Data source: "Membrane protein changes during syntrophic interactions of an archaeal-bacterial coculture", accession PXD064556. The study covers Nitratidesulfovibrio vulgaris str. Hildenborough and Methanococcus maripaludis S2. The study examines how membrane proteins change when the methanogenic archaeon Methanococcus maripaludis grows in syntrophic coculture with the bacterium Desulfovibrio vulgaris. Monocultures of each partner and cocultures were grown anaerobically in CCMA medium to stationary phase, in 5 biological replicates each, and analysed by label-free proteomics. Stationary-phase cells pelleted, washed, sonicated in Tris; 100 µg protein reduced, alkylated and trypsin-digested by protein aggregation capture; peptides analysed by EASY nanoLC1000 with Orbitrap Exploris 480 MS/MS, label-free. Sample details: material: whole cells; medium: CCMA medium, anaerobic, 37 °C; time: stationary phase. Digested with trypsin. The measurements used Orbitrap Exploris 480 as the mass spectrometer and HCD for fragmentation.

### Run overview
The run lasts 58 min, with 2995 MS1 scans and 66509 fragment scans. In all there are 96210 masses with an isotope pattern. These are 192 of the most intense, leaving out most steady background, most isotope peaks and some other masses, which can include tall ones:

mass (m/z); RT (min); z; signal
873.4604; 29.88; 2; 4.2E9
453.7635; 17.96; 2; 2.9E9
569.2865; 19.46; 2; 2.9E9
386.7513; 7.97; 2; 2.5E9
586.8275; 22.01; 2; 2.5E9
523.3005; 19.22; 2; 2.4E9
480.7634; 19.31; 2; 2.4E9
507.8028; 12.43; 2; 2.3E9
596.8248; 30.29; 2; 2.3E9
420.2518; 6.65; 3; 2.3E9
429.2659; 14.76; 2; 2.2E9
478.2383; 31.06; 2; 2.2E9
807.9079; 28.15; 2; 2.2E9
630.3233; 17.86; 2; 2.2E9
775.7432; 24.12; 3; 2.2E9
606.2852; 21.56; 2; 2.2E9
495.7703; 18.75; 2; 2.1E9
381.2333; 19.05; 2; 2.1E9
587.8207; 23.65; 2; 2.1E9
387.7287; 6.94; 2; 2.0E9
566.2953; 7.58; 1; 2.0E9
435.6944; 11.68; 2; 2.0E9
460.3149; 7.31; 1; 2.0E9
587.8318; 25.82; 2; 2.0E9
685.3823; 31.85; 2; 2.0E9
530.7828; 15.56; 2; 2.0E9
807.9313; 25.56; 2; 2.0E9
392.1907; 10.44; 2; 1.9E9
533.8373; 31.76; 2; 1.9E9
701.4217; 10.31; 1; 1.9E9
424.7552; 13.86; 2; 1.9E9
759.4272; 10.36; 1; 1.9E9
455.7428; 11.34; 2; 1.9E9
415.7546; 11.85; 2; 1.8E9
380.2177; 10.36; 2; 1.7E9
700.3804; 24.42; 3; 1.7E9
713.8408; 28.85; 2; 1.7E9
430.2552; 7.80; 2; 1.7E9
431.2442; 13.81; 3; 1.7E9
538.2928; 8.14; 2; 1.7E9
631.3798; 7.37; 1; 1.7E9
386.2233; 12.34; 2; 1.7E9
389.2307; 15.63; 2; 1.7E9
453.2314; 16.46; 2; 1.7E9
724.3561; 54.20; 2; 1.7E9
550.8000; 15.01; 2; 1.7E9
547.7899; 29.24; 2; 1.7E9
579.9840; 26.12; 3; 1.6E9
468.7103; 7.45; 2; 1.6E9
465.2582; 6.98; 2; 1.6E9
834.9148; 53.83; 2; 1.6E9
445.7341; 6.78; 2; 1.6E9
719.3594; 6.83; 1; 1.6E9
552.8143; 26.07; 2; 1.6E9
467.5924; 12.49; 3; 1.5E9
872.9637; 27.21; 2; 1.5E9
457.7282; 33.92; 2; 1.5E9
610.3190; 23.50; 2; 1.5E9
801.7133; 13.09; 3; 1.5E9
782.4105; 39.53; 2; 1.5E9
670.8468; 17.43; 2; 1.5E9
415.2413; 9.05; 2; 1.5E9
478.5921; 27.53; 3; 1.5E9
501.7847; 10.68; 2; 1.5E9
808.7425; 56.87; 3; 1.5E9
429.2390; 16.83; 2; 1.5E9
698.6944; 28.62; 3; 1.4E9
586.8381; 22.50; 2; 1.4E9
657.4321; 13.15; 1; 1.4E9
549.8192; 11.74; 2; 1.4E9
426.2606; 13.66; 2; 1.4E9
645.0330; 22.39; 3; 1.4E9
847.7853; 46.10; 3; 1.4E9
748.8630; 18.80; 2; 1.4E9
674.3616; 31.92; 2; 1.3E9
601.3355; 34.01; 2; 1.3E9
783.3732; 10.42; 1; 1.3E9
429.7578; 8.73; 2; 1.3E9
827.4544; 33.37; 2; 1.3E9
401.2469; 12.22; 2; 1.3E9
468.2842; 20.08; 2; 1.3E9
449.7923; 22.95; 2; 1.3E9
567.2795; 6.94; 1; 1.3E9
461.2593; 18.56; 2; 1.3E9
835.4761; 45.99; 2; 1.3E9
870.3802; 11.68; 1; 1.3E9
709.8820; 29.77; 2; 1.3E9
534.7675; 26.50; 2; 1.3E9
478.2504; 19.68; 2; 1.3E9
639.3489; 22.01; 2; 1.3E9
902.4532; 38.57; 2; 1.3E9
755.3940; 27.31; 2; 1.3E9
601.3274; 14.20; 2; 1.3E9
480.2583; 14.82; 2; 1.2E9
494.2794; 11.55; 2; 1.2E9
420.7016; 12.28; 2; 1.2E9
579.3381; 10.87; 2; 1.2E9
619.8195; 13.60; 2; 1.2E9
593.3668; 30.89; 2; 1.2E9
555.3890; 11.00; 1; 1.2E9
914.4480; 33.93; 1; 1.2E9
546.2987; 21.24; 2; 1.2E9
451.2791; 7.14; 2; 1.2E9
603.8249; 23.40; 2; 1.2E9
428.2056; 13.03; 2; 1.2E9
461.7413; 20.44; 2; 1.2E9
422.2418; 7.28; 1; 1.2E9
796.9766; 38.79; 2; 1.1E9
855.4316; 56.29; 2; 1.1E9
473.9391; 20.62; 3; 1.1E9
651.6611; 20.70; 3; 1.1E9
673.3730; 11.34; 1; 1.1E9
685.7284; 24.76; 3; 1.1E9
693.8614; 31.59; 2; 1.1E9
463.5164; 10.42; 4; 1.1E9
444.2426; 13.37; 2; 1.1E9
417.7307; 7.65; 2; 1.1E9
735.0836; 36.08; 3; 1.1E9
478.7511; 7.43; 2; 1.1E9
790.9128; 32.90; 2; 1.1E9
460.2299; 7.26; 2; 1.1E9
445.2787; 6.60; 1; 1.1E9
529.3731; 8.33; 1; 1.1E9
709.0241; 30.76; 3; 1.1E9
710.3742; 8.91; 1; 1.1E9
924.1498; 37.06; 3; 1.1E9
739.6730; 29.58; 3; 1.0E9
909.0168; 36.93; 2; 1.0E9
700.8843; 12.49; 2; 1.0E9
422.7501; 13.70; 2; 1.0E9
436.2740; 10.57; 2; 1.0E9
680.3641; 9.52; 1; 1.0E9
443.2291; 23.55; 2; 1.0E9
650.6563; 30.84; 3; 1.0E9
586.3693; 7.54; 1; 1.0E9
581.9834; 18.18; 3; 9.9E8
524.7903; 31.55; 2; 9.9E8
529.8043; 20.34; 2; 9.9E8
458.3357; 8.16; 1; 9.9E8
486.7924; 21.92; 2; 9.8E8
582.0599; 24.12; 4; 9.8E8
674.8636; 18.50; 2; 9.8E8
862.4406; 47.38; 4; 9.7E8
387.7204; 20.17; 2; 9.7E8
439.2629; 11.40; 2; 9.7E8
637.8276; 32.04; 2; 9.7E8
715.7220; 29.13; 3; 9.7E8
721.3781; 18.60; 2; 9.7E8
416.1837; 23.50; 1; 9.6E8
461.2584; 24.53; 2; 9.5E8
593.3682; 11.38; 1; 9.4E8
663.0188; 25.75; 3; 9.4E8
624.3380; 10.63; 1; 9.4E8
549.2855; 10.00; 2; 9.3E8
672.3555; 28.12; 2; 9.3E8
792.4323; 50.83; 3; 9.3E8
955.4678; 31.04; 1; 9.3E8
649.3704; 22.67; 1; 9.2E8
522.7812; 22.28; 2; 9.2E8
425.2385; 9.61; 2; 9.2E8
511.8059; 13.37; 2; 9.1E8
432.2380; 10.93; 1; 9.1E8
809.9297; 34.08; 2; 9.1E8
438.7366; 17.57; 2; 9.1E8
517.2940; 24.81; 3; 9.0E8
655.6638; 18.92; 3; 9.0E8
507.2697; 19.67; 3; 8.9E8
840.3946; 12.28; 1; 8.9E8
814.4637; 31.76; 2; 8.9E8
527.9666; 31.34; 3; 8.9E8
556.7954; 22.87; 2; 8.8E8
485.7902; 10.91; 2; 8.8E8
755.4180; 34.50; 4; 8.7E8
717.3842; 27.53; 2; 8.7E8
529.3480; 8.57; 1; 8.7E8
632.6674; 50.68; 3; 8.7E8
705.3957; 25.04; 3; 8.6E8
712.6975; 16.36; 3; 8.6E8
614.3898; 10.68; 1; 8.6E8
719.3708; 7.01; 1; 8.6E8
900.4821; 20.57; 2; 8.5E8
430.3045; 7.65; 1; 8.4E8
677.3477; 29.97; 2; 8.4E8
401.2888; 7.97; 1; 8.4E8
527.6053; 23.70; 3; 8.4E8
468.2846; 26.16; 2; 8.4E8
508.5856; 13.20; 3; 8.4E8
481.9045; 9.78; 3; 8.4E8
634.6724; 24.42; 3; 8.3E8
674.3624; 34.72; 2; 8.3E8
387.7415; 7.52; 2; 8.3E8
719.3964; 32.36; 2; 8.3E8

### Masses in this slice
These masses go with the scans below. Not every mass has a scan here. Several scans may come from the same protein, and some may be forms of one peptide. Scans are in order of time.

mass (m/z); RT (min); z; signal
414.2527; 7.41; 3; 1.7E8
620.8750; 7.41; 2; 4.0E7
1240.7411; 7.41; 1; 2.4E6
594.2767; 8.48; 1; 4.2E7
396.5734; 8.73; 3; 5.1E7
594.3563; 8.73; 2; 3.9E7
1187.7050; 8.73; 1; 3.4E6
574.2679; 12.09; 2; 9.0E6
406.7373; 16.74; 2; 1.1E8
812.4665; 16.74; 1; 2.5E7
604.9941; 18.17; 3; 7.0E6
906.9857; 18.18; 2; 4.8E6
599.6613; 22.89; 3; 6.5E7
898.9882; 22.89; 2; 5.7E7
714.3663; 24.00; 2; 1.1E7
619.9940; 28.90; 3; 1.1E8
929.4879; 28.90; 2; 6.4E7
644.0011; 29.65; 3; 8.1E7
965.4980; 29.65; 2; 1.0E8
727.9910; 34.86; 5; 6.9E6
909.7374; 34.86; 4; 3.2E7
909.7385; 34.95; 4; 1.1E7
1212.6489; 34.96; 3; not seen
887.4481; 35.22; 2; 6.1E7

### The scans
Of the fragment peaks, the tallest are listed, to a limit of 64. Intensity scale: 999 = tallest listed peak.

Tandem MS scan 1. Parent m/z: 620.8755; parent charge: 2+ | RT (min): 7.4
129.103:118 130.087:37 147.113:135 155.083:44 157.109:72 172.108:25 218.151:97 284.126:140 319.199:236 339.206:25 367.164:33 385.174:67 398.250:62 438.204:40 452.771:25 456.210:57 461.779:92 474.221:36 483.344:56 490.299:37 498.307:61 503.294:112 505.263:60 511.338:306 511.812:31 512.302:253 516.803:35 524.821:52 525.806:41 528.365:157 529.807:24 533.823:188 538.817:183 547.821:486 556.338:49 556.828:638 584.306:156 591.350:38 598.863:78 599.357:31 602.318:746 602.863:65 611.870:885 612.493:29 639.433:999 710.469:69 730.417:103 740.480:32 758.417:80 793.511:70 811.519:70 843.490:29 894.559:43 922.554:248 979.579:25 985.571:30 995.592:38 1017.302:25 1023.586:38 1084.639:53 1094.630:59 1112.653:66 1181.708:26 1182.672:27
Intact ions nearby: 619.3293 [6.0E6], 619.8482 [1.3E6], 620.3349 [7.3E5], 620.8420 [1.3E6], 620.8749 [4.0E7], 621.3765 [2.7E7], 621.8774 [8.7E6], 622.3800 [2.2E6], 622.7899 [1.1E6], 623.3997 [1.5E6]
Peak annotations:
| m/z | ion |
|---|---|
| 147.11 | y1 |
| 218.15 | y2 |
| 319.20 | y3 |
| 505.26 | y5 |
| 602.32 | y6 |
| 730.42 | y7 |
| 843.49 | y8 |
| 985.57 | y10 |
| 1084.64 | y11 |
| 398.25 | b4 |
| 511.34 | b5 |
| 639.43 | b6 |
| 793.51 | b8 |
| 922.55 | b9 |
| 461.78 | b9++ |
| 1023.59 | b10 |
| 512.30 | b10++ |
| 1094.63 | b11 |
| 547.82 | b11++ |
| 129.10 | y1-H2O |
| 130.09 | y1-NH3 |
| 584.31 | y6-H2O |
| 533.82 | y11-H2O++ |
| 452.77 | b9-H2O++ |
| 503.29 | b10-H2O++ |
| 538.82 | b11-H2O++ |
| 483.34 | a5 |
| 894.56 | a9 |
| 611.87 | prec-H2O++ |
| 155.08 | internal PG |
| 284.13 | internal PGE |
| 385.17 | internal PGET |
| 456.21 | internal PGETA |
Candidate: RVAALKPGETAK
Match confidence: confident, 99%

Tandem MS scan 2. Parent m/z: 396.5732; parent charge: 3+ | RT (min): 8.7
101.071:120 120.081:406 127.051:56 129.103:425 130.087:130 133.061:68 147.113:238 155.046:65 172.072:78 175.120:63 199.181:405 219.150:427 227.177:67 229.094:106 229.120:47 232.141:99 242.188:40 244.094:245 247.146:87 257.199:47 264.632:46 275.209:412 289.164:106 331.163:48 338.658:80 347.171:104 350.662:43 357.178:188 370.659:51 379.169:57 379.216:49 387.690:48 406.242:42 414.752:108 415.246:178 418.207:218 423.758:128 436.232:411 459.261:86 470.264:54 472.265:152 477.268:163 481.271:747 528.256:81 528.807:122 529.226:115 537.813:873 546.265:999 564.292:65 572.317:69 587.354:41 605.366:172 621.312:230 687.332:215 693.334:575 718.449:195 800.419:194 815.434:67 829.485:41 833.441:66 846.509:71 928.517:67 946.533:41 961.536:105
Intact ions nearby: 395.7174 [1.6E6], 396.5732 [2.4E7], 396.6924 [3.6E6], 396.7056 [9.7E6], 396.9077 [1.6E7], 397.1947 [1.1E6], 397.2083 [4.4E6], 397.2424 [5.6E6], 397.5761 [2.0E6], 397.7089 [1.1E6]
Peak annotations:
| m/z | ion |
|---|---|
| 147.11 | y1 |
| 275.21 | y2 |
| 477.27 | y4 |
| 605.37 | y5 |
| 718.45 | y6 |
| 846.51 | y7 |
| 423.76 | y7++ |
| 961.54 | y8 |
| 481.27 | y8++ |
| 537.81 | y9++ |
| 227.18 | b2 |
| 470.26 | b4 |
| 129.10 | y1-H2O |
| 130.09 | y1-NH3 |
| 257.20 | y2-H2O |
| 459.26 | y4-H2O |
| 587.35 | y5-H2O |
| 829.49 | y7-NH3 |
| 414.75 | y7-H2O++ |
| 415.25 | y7-NH3++ |
| 472.27 | y8-H2O++ |
| 528.81 | y9-H2O++ |
| 199.18 | a2 |
| 229.12 | internal ID |
| 242.19 | internal LK |
| 244.09 | internal DQ |
| 331.16 | internal KSD |
| 357.18 | internal IDQ |
| 101.07 | Q immonium |
Candidate: IIDQLKSDKK
Match confidence: confident, 99%
Another precursor seems to contribute: GNGQGFGR, charge 2, m/z 396.69; its peaks: b2 172.07, y1 175.12, b3 229.09, y2 232.14, y4 436.23, y5 564.29, y6 621.31

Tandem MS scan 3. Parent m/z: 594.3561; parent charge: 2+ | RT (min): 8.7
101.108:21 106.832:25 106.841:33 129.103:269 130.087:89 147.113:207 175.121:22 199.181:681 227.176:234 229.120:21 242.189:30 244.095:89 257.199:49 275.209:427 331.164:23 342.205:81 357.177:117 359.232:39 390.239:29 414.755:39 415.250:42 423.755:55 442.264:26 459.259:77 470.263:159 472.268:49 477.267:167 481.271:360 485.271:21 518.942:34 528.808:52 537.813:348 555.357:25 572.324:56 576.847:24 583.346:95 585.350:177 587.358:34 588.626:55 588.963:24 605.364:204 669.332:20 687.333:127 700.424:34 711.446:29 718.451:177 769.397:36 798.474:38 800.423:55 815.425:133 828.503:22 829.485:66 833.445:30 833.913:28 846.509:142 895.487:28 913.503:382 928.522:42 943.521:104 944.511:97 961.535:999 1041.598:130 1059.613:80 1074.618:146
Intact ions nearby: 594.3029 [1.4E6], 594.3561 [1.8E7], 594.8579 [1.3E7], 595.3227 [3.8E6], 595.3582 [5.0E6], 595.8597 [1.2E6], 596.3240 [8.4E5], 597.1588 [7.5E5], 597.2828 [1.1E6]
The same neutral mass as scan 2, at another charge and at about the same time. Recurring here: that scan's y4, y5, y6, y7, y7++, y8, y8++ and y9++.
Peak annotations:
| m/z | ion |
|---|---|
| 147.11 | y1 |
| 275.21 | y2 |
| 390.24 | y3 |
| 477.27 | y4 |
| 605.36 | y5 |
| 718.45 | y6 |
| 846.51 | y7 |
| 423.76 | y7++ |
| 961.54 | y8 |
| 481.27 | y8++ |
| 1074.62 | y9 |
| 537.81 | y9++ |
| 227.18 | b2 |
| 342.21 | b3 |
| 470.26 | b4 |
| 583.35 | b5 |
| 711.45 | b6 |
| 798.47 | b7 |
| 913.50 | b8 |
| 1041.60 | b9 |
| 129.10 | y1-H2O |
| 130.09 | y1-NH3 |
| 257.20 | y2-H2O |
| 459.26 | y4-H2O |
| 587.36 | y5-H2O |
| 828.50 | y7-H2O |
| 829.49 | y7-NH3 |
| 414.76 | y7-H2O++ |
| 943.52 | y8-H2O |
| 944.51 | y8-NH3 |
| 472.27 | y8-H2O++ |
| 528.81 | y9-H2O++ |
| 895.49 | b8-H2O |
| 199.18 | a2 |
| 442.26 | a4 |
| 585.35 | prec-H2O++ |
| 229.12 | internal ID |
| 242.19 | internal LK |
| 244.10 | internal DQ |
| 331.16 | internal KSD |
| 357.18 | internal IDQ |
| 485.27 | internal DQLK |
| 101.11 | K immonium |
Candidate: IIDQLKSDKK
Match confidence: confident, 99%

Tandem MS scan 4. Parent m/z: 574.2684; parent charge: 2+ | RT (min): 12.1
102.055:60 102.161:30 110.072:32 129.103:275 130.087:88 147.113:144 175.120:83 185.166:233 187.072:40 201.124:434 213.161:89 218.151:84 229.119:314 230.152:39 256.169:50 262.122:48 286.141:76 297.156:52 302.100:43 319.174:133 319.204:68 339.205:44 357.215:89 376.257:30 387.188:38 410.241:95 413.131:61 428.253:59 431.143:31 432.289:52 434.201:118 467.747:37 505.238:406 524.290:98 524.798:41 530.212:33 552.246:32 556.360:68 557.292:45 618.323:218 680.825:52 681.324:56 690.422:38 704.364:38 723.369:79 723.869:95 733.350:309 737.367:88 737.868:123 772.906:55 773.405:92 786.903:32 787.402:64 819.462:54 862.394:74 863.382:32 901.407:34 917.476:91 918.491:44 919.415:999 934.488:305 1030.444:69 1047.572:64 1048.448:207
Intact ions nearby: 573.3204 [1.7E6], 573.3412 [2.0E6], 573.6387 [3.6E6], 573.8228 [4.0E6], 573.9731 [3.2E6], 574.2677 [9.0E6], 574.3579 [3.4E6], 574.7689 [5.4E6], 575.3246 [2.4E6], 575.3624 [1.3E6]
Peak annotations:
| m/z | ion |
|---|---|
| 175.12 | y1 |
| 319.17 | y3 |
| 434.20 | y4 |
| 505.24 | y5 |
| 618.32 | y6 |
| 733.35 | y7 |
| 862.39 | y8 |
| 919.42 | y9 |
| 1048.45 | y10 |
| 229.12 | b2 |
| 286.14 | b3 |
| 530.21 | b5 |
| 901.41 | y9-H2O |
| 1030.44 | y10-H2O |
| 201.12 | a2 |
| 187.07 | internal EG |
| 302.10 | internal GED |
| 387.19 | internal IADS |
| 431.14 | internal EGED |
| 102.06 | E immonium |
Candidate: VEGEDIADSGR
Match confidence: confident, 99%

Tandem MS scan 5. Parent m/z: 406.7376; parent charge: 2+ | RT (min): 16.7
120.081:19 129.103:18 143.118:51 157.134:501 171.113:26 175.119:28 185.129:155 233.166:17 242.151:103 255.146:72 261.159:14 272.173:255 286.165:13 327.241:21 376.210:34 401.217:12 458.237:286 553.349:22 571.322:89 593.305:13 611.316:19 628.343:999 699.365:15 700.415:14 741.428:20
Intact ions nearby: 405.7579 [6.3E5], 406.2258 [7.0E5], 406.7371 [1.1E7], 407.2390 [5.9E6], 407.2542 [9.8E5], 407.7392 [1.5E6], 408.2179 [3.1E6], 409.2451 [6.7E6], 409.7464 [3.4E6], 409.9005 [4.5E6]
Peak annotations:
| m/z | ion |
|---|---|
| 175.12 | y1 |
| 272.17 | y2 |
| 401.22 | y3 |
| 458.24 | y4 |
| 571.32 | y5 |
| 286.17 | y5++ |
| 628.34 | y6 |
| 741.43 | y7 |
| 185.13 | b2 |
| 242.15 | b3 |
| 255.15 | y2-NH3 |
| 611.32 | y6-NH3 |
| 157.13 | a2 |
| 143.12 | internal LG-CO |
| 171.11 | internal LG |
Candidate: ALGLGEPR
Match confidence: confident, 99%

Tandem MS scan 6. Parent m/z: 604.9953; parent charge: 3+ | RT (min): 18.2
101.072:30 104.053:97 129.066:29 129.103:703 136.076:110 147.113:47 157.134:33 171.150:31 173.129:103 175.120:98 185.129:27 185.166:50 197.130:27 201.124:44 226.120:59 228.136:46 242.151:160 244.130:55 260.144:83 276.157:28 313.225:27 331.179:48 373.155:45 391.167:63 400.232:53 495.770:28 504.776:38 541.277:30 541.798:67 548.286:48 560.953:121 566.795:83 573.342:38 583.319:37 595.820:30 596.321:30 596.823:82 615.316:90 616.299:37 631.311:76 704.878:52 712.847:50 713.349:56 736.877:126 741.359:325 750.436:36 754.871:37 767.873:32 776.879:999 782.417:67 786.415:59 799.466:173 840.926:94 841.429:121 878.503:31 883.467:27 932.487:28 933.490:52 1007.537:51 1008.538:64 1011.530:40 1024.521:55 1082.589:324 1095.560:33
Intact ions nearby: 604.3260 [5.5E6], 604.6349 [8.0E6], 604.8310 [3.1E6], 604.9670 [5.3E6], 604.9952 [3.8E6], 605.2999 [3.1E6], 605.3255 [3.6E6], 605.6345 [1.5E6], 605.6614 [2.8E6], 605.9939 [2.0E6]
Peak annotations:
| m/z | ion |
|---|---|
| 147.11 | y1 |
| 799.47 | y8 |
| 1082.59 | y11 |
| 541.80 | y11++ |
| 615.32 | y12++ |
| 736.88 | y15++ |
| 786.42 | y16++ |
| 129.07 | b2 |
| 242.15 | b3 |
| 129.10 | y1-H2O |
| 583.32 | y12-CH4SO++ |
| 704.88 | y15-CH4SO++ |
| 101.07 | a2 |
| 226.12 | internal VGS-H2O |
| 244.13 | internal VGS |
| 391.17 | internal GSVM(ox) |
| 104.05 | M immonium |
Candidate: GALVGSVM(ox)PGEPADKAGIK
Match confidence: fairly confident, 90%

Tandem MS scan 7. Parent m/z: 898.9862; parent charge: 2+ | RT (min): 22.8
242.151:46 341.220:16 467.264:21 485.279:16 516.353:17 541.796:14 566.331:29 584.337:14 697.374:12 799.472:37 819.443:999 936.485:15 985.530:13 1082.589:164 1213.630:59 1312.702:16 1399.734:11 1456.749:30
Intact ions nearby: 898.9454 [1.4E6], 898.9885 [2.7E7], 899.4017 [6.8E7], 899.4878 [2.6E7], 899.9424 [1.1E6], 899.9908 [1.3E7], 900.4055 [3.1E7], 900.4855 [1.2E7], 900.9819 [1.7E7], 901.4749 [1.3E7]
Against scan 6, the neutral mass is about 16.01 Da lighter. Recurring here: scan 6's b3, y8, y11 and y11++.
Peak annotations:
| m/z | ion |
|---|---|
| 516.35 | y5 |
| 799.47 | y8 |
| 985.53 | y10 |
| 1082.59 | y11 |
| 541.80 | y11++ |
| 1213.63 | y12 |
| 1312.70 | y13 |
| 1399.73 | y14 |
| 1456.75 | y15 |
| 242.15 | b3 |
| 341.22 | b4 |
| 485.28 | b6 |
| 584.34 | b7 |
| 467.26 | b6-H2O |
| 566.33 | b7-H2O |
| 697.37 | b8-H2O |
Candidate: GALVGSVMPGEPADKAGIK
Match confidence: confident, 99%

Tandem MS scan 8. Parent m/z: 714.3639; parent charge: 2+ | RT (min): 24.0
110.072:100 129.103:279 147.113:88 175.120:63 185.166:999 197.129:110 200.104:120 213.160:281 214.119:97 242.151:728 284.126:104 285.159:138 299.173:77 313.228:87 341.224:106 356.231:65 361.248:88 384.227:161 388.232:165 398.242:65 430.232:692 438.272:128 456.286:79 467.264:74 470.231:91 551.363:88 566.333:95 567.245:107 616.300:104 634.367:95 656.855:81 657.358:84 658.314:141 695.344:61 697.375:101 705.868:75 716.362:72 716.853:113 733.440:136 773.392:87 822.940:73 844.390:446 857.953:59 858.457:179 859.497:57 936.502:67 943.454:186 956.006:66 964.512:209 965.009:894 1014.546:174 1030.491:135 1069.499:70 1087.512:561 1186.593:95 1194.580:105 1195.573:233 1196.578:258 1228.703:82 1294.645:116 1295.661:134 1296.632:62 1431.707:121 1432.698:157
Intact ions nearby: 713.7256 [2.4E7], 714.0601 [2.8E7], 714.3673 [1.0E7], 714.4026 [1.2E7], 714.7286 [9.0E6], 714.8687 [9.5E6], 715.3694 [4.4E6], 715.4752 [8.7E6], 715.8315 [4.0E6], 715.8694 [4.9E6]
Compared with scan 7, this peptide measures about 369.24 Da lighter. Recurring here: scan 7's b3 and b4. Shifted by that mass: scan 7's y5 to 147.11 (y1 here), y8 to 430.23 (y4 here), y10 to 616.30 (y6 here), y12 to 844.39 (y8 here), y13 to 943.45 (y9 here).
Peak annotations:
| m/z | ion |
|---|---|
| 147.11 | y1 |
| 430.23 | y4 |
| 616.30 | y6 |
| 844.39 | y8 |
| 943.45 | y9 |
| 1030.49 | y10 |
| 1087.51 | y11 |
| 1186.59 | y12 |
| 242.15 | b3 |
| 341.22 | b4 |
| 398.24 | b5 |
| 129.10 | y1-H2O |
| 695.34 | y7-H2O |
| 1069.50 | y11-H2O |
| 467.26 | b6-H2O |
| 566.33 | b7-H2O |
| 697.38 | b8-H2O |
| 284.13 | internal PGE |
| 567.25 | internal PGEPAD |
Candidate: GALVGSVMPGEPADK
Match confidence: fairly confident, 90%

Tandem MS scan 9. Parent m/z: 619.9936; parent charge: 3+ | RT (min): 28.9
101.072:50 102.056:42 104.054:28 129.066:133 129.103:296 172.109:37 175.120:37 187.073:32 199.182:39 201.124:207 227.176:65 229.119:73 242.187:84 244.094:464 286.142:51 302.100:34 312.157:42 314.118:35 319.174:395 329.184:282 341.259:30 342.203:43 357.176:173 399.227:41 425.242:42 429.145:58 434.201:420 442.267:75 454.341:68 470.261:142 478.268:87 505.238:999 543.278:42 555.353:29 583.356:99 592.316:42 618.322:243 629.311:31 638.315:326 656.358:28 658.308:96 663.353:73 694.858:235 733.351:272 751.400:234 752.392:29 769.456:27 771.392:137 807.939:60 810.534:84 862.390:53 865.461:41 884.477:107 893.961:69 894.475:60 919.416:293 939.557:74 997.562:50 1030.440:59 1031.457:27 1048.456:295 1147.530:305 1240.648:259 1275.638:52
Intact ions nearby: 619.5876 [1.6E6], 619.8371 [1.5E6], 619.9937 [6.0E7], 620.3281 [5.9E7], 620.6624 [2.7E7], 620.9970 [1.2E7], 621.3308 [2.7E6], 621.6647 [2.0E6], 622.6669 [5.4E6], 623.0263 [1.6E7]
Compared with scan 4, the neutral mass is about 710.44 Da heavier. The peaks in common include scan 4's y3, y4, y5, y6, y7, y8, y9 and y10. Moved by the same mass: that scan's b2 to 939.56 (b9 here), b5 to 1240.65 (b12 here).
Peak annotations:
| m/z | ion |
|---|---|
| 175.12 | y1 |
| 319.17 | y3 |
| 434.20 | y4 |
| 505.24 | y5 |
| 618.32 | y6 |
| 733.35 | y7 |
| 862.39 | y8 |
| 919.42 | y9 |
| 1048.46 | y10 |
| 1147.53 | y11 |
| 638.32 | y12++ |
| 694.86 | y13++ |
| 751.40 | y14++ |
| 807.94 | y15++ |
| 865.46 | y16++ |
| 893.96 | y17++ |
| 129.07 | b2 |
| 244.09 | b3 |
| 357.18 | b4 |
| 470.26 | b5 |
| 939.56 | b9 |
| 1240.65 | b12 |
| 1030.44 | y10-H2O |
| 629.31 | y12-H2O++ |
| 101.07 | a2 |
| 329.18 | a4 |
| 442.27 | a5 |
| 187.07 | internal EG |
| 199.18 | internal IL-CO |
| 201.12 | internal DI-CO |
| 227.18 | internal IL |
| 229.12 | internal DI |
| 242.19 | internal LK |
| 286.14 | internal GDI |
| 302.10 | internal GED |
| 341.26 | internal LKV |
| 342.20 | internal DIL |
| 399.23 | internal GDIL |
| 454.34 | internal LLKV |
| 102.06 | E immonium |
Candidate: AGDILLKVEGEDIADSGR
Match confidence: confident, 99%

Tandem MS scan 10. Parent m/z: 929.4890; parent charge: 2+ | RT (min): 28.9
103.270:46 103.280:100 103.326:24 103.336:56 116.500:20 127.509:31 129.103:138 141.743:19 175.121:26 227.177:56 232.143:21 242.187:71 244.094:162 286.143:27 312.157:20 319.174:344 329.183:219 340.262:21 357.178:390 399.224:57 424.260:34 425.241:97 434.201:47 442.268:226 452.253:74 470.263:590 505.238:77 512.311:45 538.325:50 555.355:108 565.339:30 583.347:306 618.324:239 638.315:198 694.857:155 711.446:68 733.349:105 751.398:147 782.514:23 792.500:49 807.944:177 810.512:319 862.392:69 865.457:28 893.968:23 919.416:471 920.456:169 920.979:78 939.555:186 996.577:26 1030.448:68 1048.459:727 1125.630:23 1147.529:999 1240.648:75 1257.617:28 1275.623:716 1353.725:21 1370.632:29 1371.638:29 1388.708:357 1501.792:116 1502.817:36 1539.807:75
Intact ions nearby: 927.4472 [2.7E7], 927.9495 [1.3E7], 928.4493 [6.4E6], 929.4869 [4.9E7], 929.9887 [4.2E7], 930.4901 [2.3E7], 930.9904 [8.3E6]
Same neutral mass as scan 9, in a different charge state and at about the same time. Recurring here: that scan's y10, y11, y12++, y13++, y14++, y15++, y16++ and y17++.
Peak annotations:
| m/z | ion |
|---|---|
| 175.12 | y1 |
| 232.14 | y2 |
| 319.17 | y3 |
| 434.20 | y4 |
| 505.24 | y5 |
| 618.32 | y6 |
| 733.35 | y7 |
| 862.39 | y8 |
| 919.42 | y9 |
| 1048.46 | y10 |
| 1147.53 | y11 |
| 1275.62 | y12 |
| 638.32 | y12++ |
| 1388.71 | y13 |
| 694.86 | y13++ |
| 1501.79 | y14 |
| 751.40 | y14++ |
| 807.94 | y15++ |
| 865.46 | y16++ |
| 893.97 | y17++ |
| 244.09 | b3 |
| 357.18 | b4 |
| 470.26 | b5 |
| 583.35 | b6 |
| 711.45 | b7 |
| 810.51 | b8 |
| 939.56 | b9 |
| 996.58 | b10 |
| 1125.63 | b11 |
| 1240.65 | b12 |
| 1353.73 | b13 |
| 1539.81 | b15 |
| 1030.45 | y10-H2O |
| 1257.62 | y12-H2O |
| 452.25 | b5-H2O |
| 565.34 | b6-H2O |
| 792.50 | b8-H2O |
| 329.18 | a4 |
| 442.27 | a5 |
| 555.36 | a6 |
| 782.51 | a8 |
| 920.98 | prec-NH3++ |
| 227.18 | internal IL |
| 242.19 | internal LK |
| 286.14 | internal GDI |
| 340.26 | internal ILL |
| 399.22 | internal GDIL |
Candidate: AGDILLKVEGEDIADSGR
Match confidence: confident, 99%

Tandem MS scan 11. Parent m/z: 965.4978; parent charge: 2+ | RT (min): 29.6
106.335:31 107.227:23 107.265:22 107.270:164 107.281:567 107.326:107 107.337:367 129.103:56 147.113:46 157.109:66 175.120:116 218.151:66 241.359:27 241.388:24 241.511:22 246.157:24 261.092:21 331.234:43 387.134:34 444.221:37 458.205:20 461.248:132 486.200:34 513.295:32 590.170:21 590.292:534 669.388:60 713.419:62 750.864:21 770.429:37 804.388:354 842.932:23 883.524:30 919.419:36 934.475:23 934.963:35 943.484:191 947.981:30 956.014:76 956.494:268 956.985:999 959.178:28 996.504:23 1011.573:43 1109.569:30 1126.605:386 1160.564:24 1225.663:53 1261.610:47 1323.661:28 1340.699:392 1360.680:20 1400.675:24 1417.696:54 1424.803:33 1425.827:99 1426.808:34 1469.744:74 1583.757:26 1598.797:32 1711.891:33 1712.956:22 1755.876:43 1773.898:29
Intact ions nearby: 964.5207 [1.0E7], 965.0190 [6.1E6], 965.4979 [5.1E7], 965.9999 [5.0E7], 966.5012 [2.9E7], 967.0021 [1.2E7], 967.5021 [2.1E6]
Peak annotations:
| m/z | ion |
|---|---|
| 175.12 | y1 |
| 246.16 | y2 |
| 461.25 | y4 |
| 590.29 | y5 |
| 804.39 | y7 |
| 919.42 | y8 |
| 1160.56 | y10 |
| 1261.61 | y11 |
| 1360.68 | y12 |
| 1417.70 | y13 |
| 1773.90 | y16 |
| 513.30 | b4 |
| 669.39 | b6 |
| 770.43 | b7 |
| 883.52 | b8 |
| 1011.57 | b9 |
| 1126.61 | b10 |
| 1225.66 | b11 |
| 1340.70 | b12 |
| 1469.74 | b13 |
| 842.93 | b15++ |
| 1755.88 | b16 |
| 157.11 | y1-H2O |
| 444.22 | y4-NH3 |
| 1400.68 | y13-NH3 |
| 1109.57 | b10-NH3 |
| 1323.66 | b12-NH3 |
| 956.49 | prec-H2O++ |
| 956.99 | prec-NH3++ |
Candidate: RGWIGVTIQDVDENTAR
Match confidence: confident, 99%

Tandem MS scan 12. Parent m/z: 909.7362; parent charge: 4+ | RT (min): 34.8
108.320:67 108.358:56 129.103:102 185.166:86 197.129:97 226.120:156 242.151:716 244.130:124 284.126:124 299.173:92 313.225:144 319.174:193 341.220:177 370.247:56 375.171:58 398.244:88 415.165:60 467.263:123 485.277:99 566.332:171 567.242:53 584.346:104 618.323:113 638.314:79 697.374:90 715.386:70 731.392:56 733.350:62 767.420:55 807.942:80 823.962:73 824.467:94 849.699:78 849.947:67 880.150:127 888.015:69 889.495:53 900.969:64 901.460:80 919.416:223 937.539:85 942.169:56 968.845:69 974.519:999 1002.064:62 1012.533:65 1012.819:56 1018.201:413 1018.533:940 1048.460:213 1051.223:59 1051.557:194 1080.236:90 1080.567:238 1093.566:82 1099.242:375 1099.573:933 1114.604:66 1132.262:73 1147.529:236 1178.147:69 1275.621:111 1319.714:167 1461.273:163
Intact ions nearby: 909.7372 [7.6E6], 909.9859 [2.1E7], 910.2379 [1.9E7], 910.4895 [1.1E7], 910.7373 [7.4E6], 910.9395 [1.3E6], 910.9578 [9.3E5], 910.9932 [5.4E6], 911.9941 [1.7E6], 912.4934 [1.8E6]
Compared with scan 10, this peptide measures about 1777.95 Da heavier. The peaks in common include scan 10's y6, y7, y9, y10, y11, y12, y12++ and y15++.
Peak annotations:
| m/z | ion |
|---|---|
| 319.17 | y3 |
| 618.32 | y6 |
| 733.35 | y7 |
| 919.42 | y9 |
| 1048.46 | y10 |
| 1147.53 | y11 |
| 1275.62 | y12 |
| 638.31 | y12++ |
| 807.94 | y15++ |
| 1178.15 | y23++ |
| 1319.71 | y26++ |
| 880.15 | y26+++ |
| 942.17 | y28+++ |
| 1461.27 | y29++ |
| 974.52 | y29+++ |
| 1018.20 | y30+++ |
| 1051.22 | y31+++ |
| 1080.24 | y32+++ |
| 1099.24 | y33+++ |
| 1132.26 | y34+++ |
| 242.15 | b3 |
| 341.22 | b4 |
| 398.24 | b5 |
| 485.28 | b6 |
| 584.35 | b7 |
| 715.39 | b8 |
| 467.26 | b6-H2O |
| 566.33 | b7-H2O |
| 697.37 | b8-H2O |
| 313.23 | a4 |
| 370.25 | a5 |
| 244.13 | internal DK |
| 284.13 | internal PGE |
| 375.17 | internal GSVM |
| 415.17 | internal MPGE |
| 567.24 | internal PGEPAD |
| 1018.53 | y30+++ iso1 |
| 1051.56 | y31+++ iso1 |
| 1080.57 | y32+++ iso1 |
| 1099.57 | y33+++ iso1 |
Candidate: GALVGSVMPGEPADKAGIKAGDILLKVEGEDIADSGR
Match confidence: fairly confident, 90%

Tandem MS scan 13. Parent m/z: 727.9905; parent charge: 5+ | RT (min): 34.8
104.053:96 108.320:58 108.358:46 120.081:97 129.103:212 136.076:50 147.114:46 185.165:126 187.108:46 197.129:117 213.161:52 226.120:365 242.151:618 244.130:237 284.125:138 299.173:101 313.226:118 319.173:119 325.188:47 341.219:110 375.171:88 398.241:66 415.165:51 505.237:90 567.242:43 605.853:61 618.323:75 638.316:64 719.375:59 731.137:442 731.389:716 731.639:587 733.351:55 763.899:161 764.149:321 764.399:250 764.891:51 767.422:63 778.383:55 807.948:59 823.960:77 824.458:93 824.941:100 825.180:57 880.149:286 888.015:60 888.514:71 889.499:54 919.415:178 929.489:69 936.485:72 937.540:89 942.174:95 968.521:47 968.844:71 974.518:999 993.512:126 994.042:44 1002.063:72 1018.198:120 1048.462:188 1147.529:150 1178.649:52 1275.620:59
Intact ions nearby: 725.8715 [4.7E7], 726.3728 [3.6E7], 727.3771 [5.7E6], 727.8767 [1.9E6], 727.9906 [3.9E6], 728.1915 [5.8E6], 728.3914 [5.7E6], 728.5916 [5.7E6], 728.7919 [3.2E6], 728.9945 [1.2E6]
The same neutral mass as scan 12, at another charge and at about the same time. Recurring here: scan 12's y11, y12, y12++, y15++, y26+++, y28+++, y29+++ and y30+++.
Peak annotations:
| m/z | ion |
|---|---|
| 319.17 | y3 |
| 505.24 | y5 |
| 618.32 | y6 |
| 733.35 | y7 |
| 919.42 | y9 |
| 1048.46 | y10 |
| 1147.53 | y11 |
| 1275.62 | y12 |
| 638.32 | y12++ |
| 807.95 | y15++ |
| 929.49 | y18++ |
| 880.15 | y26+++ |
| 942.17 | y28+++ |
| 974.52 | y29+++ |
| 1018.20 | y30+++ |
| 242.15 | b3 |
| 341.22 | b4 |
| 398.24 | b5 |
| 968.52 | b30+++ |
| 313.23 | a4 |
| 226.12 | internal VGS-H2O |
| 244.13 | internal VGS |
| 284.13 | internal PGE |
| 375.17 | internal GSVM |
| 415.17 | internal MPGE |
| 567.24 | internal PGEPAD |
| 104.05 | M immonium |
Candidate: GALVGSVMPGEPADKAGIKAGDILLKVEGEDIADSGR
Match confidence: confident, 99%

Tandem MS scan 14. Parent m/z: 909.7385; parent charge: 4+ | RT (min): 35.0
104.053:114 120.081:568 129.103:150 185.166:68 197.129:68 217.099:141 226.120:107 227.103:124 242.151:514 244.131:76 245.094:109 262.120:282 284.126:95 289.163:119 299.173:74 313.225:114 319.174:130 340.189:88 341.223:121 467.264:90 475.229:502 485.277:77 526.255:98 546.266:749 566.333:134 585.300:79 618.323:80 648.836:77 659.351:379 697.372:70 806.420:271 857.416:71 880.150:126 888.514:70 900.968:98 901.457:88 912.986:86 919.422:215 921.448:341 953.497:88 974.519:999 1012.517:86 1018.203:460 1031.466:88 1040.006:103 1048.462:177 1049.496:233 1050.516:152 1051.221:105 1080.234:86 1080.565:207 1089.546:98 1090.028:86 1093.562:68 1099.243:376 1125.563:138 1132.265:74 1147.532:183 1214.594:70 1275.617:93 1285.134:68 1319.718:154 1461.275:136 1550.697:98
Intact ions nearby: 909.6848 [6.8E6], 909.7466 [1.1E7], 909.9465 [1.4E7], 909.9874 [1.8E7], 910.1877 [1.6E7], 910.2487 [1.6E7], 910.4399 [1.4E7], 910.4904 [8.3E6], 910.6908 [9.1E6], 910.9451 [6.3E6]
Same neutral mass as scan 13, at another charge and at about the same time. Recurring here: scan 13's y6, y9, y10, y11, y12, y26+++, y29+++ and y30+++.
Peak annotations:
| m/z | ion |
|---|---|
| 319.17 | y3 |
| 618.32 | y6 |
| 919.42 | y9 |
| 1048.46 | y10 |
| 1147.53 | y11 |
| 1275.62 | y12 |
| 1319.72 | y26++ |
| 880.15 | y26+++ |
| 1461.28 | y29++ |
| 974.52 | y29+++ |
| 1018.20 | y30+++ |
| 1051.22 | y31+++ |
| 1080.23 | y32+++ |
| 1099.24 | y33+++ |
| 1132.27 | y34+++ |
| 242.15 | b3 |
| 341.22 | b4 |
| 485.28 | b6 |
| 467.26 | b6-H2O |
| 566.33 | b7-H2O |
| 697.37 | b8-H2O |
| 313.23 | a4 |
| 227.10 | internal EP |
| 244.13 | internal DK |
| 284.13 | internal PGE |
| 104.05 | M immonium |
| 1080.57 | y32+++ iso1 |
Candidate: GALVGSVMPGEPADKAGIKAGDILLKVEGEDIADSGR
Match confidence: fairly confident, 90%
Another precursor seems to contribute: FNPELADQGKNPFVLESKAPDGTMQDFLAGENR, charge 4, m/z 909.69; its peaks: b2 262.12, y2 289.16, y4 475.23, y5 546.27, y6 659.35, y7 806.42, y8 921.45, b11 1214.59, y14 1550.70

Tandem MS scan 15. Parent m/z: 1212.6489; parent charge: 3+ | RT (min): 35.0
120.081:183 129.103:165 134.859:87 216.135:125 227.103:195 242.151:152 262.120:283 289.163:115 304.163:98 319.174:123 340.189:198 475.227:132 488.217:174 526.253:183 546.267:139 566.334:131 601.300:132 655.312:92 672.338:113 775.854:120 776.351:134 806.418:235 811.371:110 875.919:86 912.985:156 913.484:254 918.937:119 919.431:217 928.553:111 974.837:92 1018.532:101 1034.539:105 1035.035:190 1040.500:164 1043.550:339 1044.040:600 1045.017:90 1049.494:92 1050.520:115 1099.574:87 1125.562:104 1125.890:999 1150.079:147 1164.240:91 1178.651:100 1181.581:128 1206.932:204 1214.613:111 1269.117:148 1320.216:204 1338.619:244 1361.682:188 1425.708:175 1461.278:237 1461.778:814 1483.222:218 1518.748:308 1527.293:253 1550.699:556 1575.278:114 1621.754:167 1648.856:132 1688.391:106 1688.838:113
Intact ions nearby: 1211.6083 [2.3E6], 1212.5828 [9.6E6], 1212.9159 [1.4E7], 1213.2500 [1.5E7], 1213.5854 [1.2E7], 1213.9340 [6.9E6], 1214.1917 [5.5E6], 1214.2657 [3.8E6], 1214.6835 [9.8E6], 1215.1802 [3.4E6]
Same neutral mass as scan 14, at another charge and at about the same time. Shared peaks include scan 14's b3, y3 and y29++.
Peak annotations:
| m/z | ion |
|---|---|
| 319.17 | y3 |
| 1461.28 | y29++ |
| 242.15 | b3 |
| 488.22 | y5-NH3 |
| 601.30 | y6-NH3 |
| 566.33 | b7-H2O |
Candidate: GALVGSVMPGEPADKAGIKAGDILLKVEGEDIADSGR
Match confidence: tentative, 60%
Another precursor seems to contribute: FNPELADQGKNPFVLESKAPDGTMQDFLAGENR, charge 3, m/z 1212.58; its peaks: b2 262.12, y2 289.16, y4 475.23, y5 546.27, b6 672.34, y7 806.42, y9 1049.49, y12 1338.62, y14 1550.70

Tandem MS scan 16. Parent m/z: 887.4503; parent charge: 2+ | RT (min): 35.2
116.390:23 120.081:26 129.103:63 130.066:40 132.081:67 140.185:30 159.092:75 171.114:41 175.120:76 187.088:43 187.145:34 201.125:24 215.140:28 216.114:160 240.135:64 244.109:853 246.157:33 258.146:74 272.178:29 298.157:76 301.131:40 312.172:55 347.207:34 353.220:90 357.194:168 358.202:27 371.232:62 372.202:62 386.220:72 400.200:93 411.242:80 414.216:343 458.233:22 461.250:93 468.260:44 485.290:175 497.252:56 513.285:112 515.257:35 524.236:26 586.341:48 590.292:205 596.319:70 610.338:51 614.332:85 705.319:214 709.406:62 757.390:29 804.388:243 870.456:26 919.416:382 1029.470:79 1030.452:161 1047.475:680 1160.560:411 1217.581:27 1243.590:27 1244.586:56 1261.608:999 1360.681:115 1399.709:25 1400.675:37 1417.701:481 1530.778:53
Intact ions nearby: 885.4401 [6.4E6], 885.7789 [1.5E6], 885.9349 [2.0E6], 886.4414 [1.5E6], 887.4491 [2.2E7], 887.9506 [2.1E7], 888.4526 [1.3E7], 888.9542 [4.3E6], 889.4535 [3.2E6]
Compared with scan 11, this peptide measures about 156.10 Da lighter. Recurring here: that scan's y4, y5, y7, y8, y10, y11, y12 and y13. Shifted by that mass: scan 11's b4 to 357.19 (b3 here), b6 to 513.29 (b5 here), b7 to 614.33 (b6 here).
Peak annotations:
| m/z | ion |
|---|---|
| 175.12 | y1 |
| 246.16 | y2 |
| 347.21 | y3 |
| 461.25 | y4 |
| 590.29 | y5 |
| 705.32 | y6 |
| 804.39 | y7 |
| 919.42 | y8 |
| 1047.48 | y9 |
| 524.24 | y9++ |
| 1160.56 | y10 |
| 1261.61 | y11 |
| 1360.68 | y12 |
| 1417.70 | y13 |
| 1530.78 | y14 |
| 244.11 | b2 |
| 357.19 | b3 |
| 414.22 | b4 |
| 513.29 | b5 |
| 614.33 | b6 |
| 1029.47 | y9-H2O |
| 1030.45 | y9-NH3 |
| 1243.59 | y11-H2O |
| 1244.59 | y11-NH3 |
| 1400.68 | y13-NH3 |
| 596.32 | b6-H2O |
| 709.41 | b7-H2O |
| 216.11 | a2 |
| 386.22 | a4 |
| 485.29 | a5 |
| 586.34 | a6 |
| 171.11 | internal IG |
| 187.15 | internal TI-CO |
| 201.13 | internal VT |
| 215.14 | internal TI |
| 240.14 | internal GVT-H2O |
| 258.15 | internal GVT |
| 371.23 | internal IGVT |
| 159.09 | W immonium |
Candidate: GWIGVTIQDVDENTAR
Match confidence: confident, 99%

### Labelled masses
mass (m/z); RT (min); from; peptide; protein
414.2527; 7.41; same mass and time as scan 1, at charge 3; RVAALKPGETAK; Probable periplasmic serine endoprotease DegP-like (Q72C16)
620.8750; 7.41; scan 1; RVAALKPGETAK; Probable periplasmic serine endoprotease DegP-like (Q72C16)
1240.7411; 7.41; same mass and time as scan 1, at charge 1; RVAALKPGETAK; Probable periplasmic serine endoprotease DegP-like (Q72C16)
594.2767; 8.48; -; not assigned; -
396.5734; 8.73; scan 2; IIDQLKSDKK; Probable periplasmic serine endoprotease DegP-like (Q72C16)
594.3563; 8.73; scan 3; IIDQLKSDKK; Probable periplasmic serine endoprotease DegP-like (Q72C16)
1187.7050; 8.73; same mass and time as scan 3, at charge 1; IIDQLKSDKK; Probable periplasmic serine endoprotease DegP-like (Q72C16)
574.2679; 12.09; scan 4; VEGEDIADSGR; Probable periplasmic serine endoprotease DegP-like (Q72C16)
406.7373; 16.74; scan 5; ALGLGEPR; Probable periplasmic serine endoprotease DegP-like (Q72C16)
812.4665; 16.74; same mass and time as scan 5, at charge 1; ALGLGEPR; Probable periplasmic serine endoprotease DegP-like (Q72C16)
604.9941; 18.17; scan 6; GALVGSVM(ox)PGEPADKAGIK; Probable periplasmic serine endoprotease DegP-like (Q72C16)
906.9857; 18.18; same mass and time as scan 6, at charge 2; GALVGSVM(ox)PGEPADKAGIK; Probable periplasmic serine endoprotease DegP-like (Q72C16)
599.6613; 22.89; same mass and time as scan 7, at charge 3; GALVGSVMPGEPADKAGIK; Probable periplasmic serine endoprotease DegP-like (Q72C16)
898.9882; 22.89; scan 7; GALVGSVMPGEPADKAGIK; Probable periplasmic serine endoprotease DegP-like (Q72C16)
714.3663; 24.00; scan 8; GALVGSVMPGEPADK; Probable periplasmic serine endoprotease DegP-like (Q72C16)
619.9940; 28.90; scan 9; AGDILLKVEGEDIADSGR; Probable periplasmic serine endoprotease DegP-like (Q72C16)
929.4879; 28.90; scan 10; AGDILLKVEGEDIADSGR; Probable periplasmic serine endoprotease DegP-like (Q72C16)
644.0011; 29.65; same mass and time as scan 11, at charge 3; RGWIGVTIQDVDENTAR; Probable periplasmic serine endoprotease DegP-like (Q72C16)
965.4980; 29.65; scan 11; RGWIGVTIQDVDENTAR; Probable periplasmic serine endoprotease DegP-like (Q72C16)
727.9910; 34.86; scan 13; GALVGSVMPGEPADKAGIKAGDILLKVEGEDIADSGR; Probable periplasmic serine endoprotease DegP-like (Q72C16)
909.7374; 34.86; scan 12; GALVGSVMPGEPADKAGIKAGDILLKVEGEDIADSGR; Probable periplasmic serine endoprotease DegP-like (Q72C16)
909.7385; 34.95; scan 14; GALVGSVMPGEPADKAGIKAGDILLKVEGEDIADSGR; Probable periplasmic serine endoprotease DegP-like (Q72C16)
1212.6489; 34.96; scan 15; GALVGSVMPGEPADKAGIKAGDILLKVEGEDIADSGR (uncertain); Probable periplasmic serine endoprotease DegP-like (Q72C16), if the peptide is right
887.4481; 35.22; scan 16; GWIGVTIQDVDENTAR; Probable periplasmic serine endoprotease DegP-like (Q72C16)

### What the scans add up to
- Scans 1, 2, 3, 4, 5, 6, 7, 8, 9, 10, 11, 12, 13, 14 and 16: 10 peptides of Probable periplasmic serine endoprotease DegP-like (DVU_1468, Q72C16, Nitratidesulfovibrio vulgaris). These scans cover residues 255-264, 267-328 and 332-343 of its 482 residues. Scan 15 may belong here too.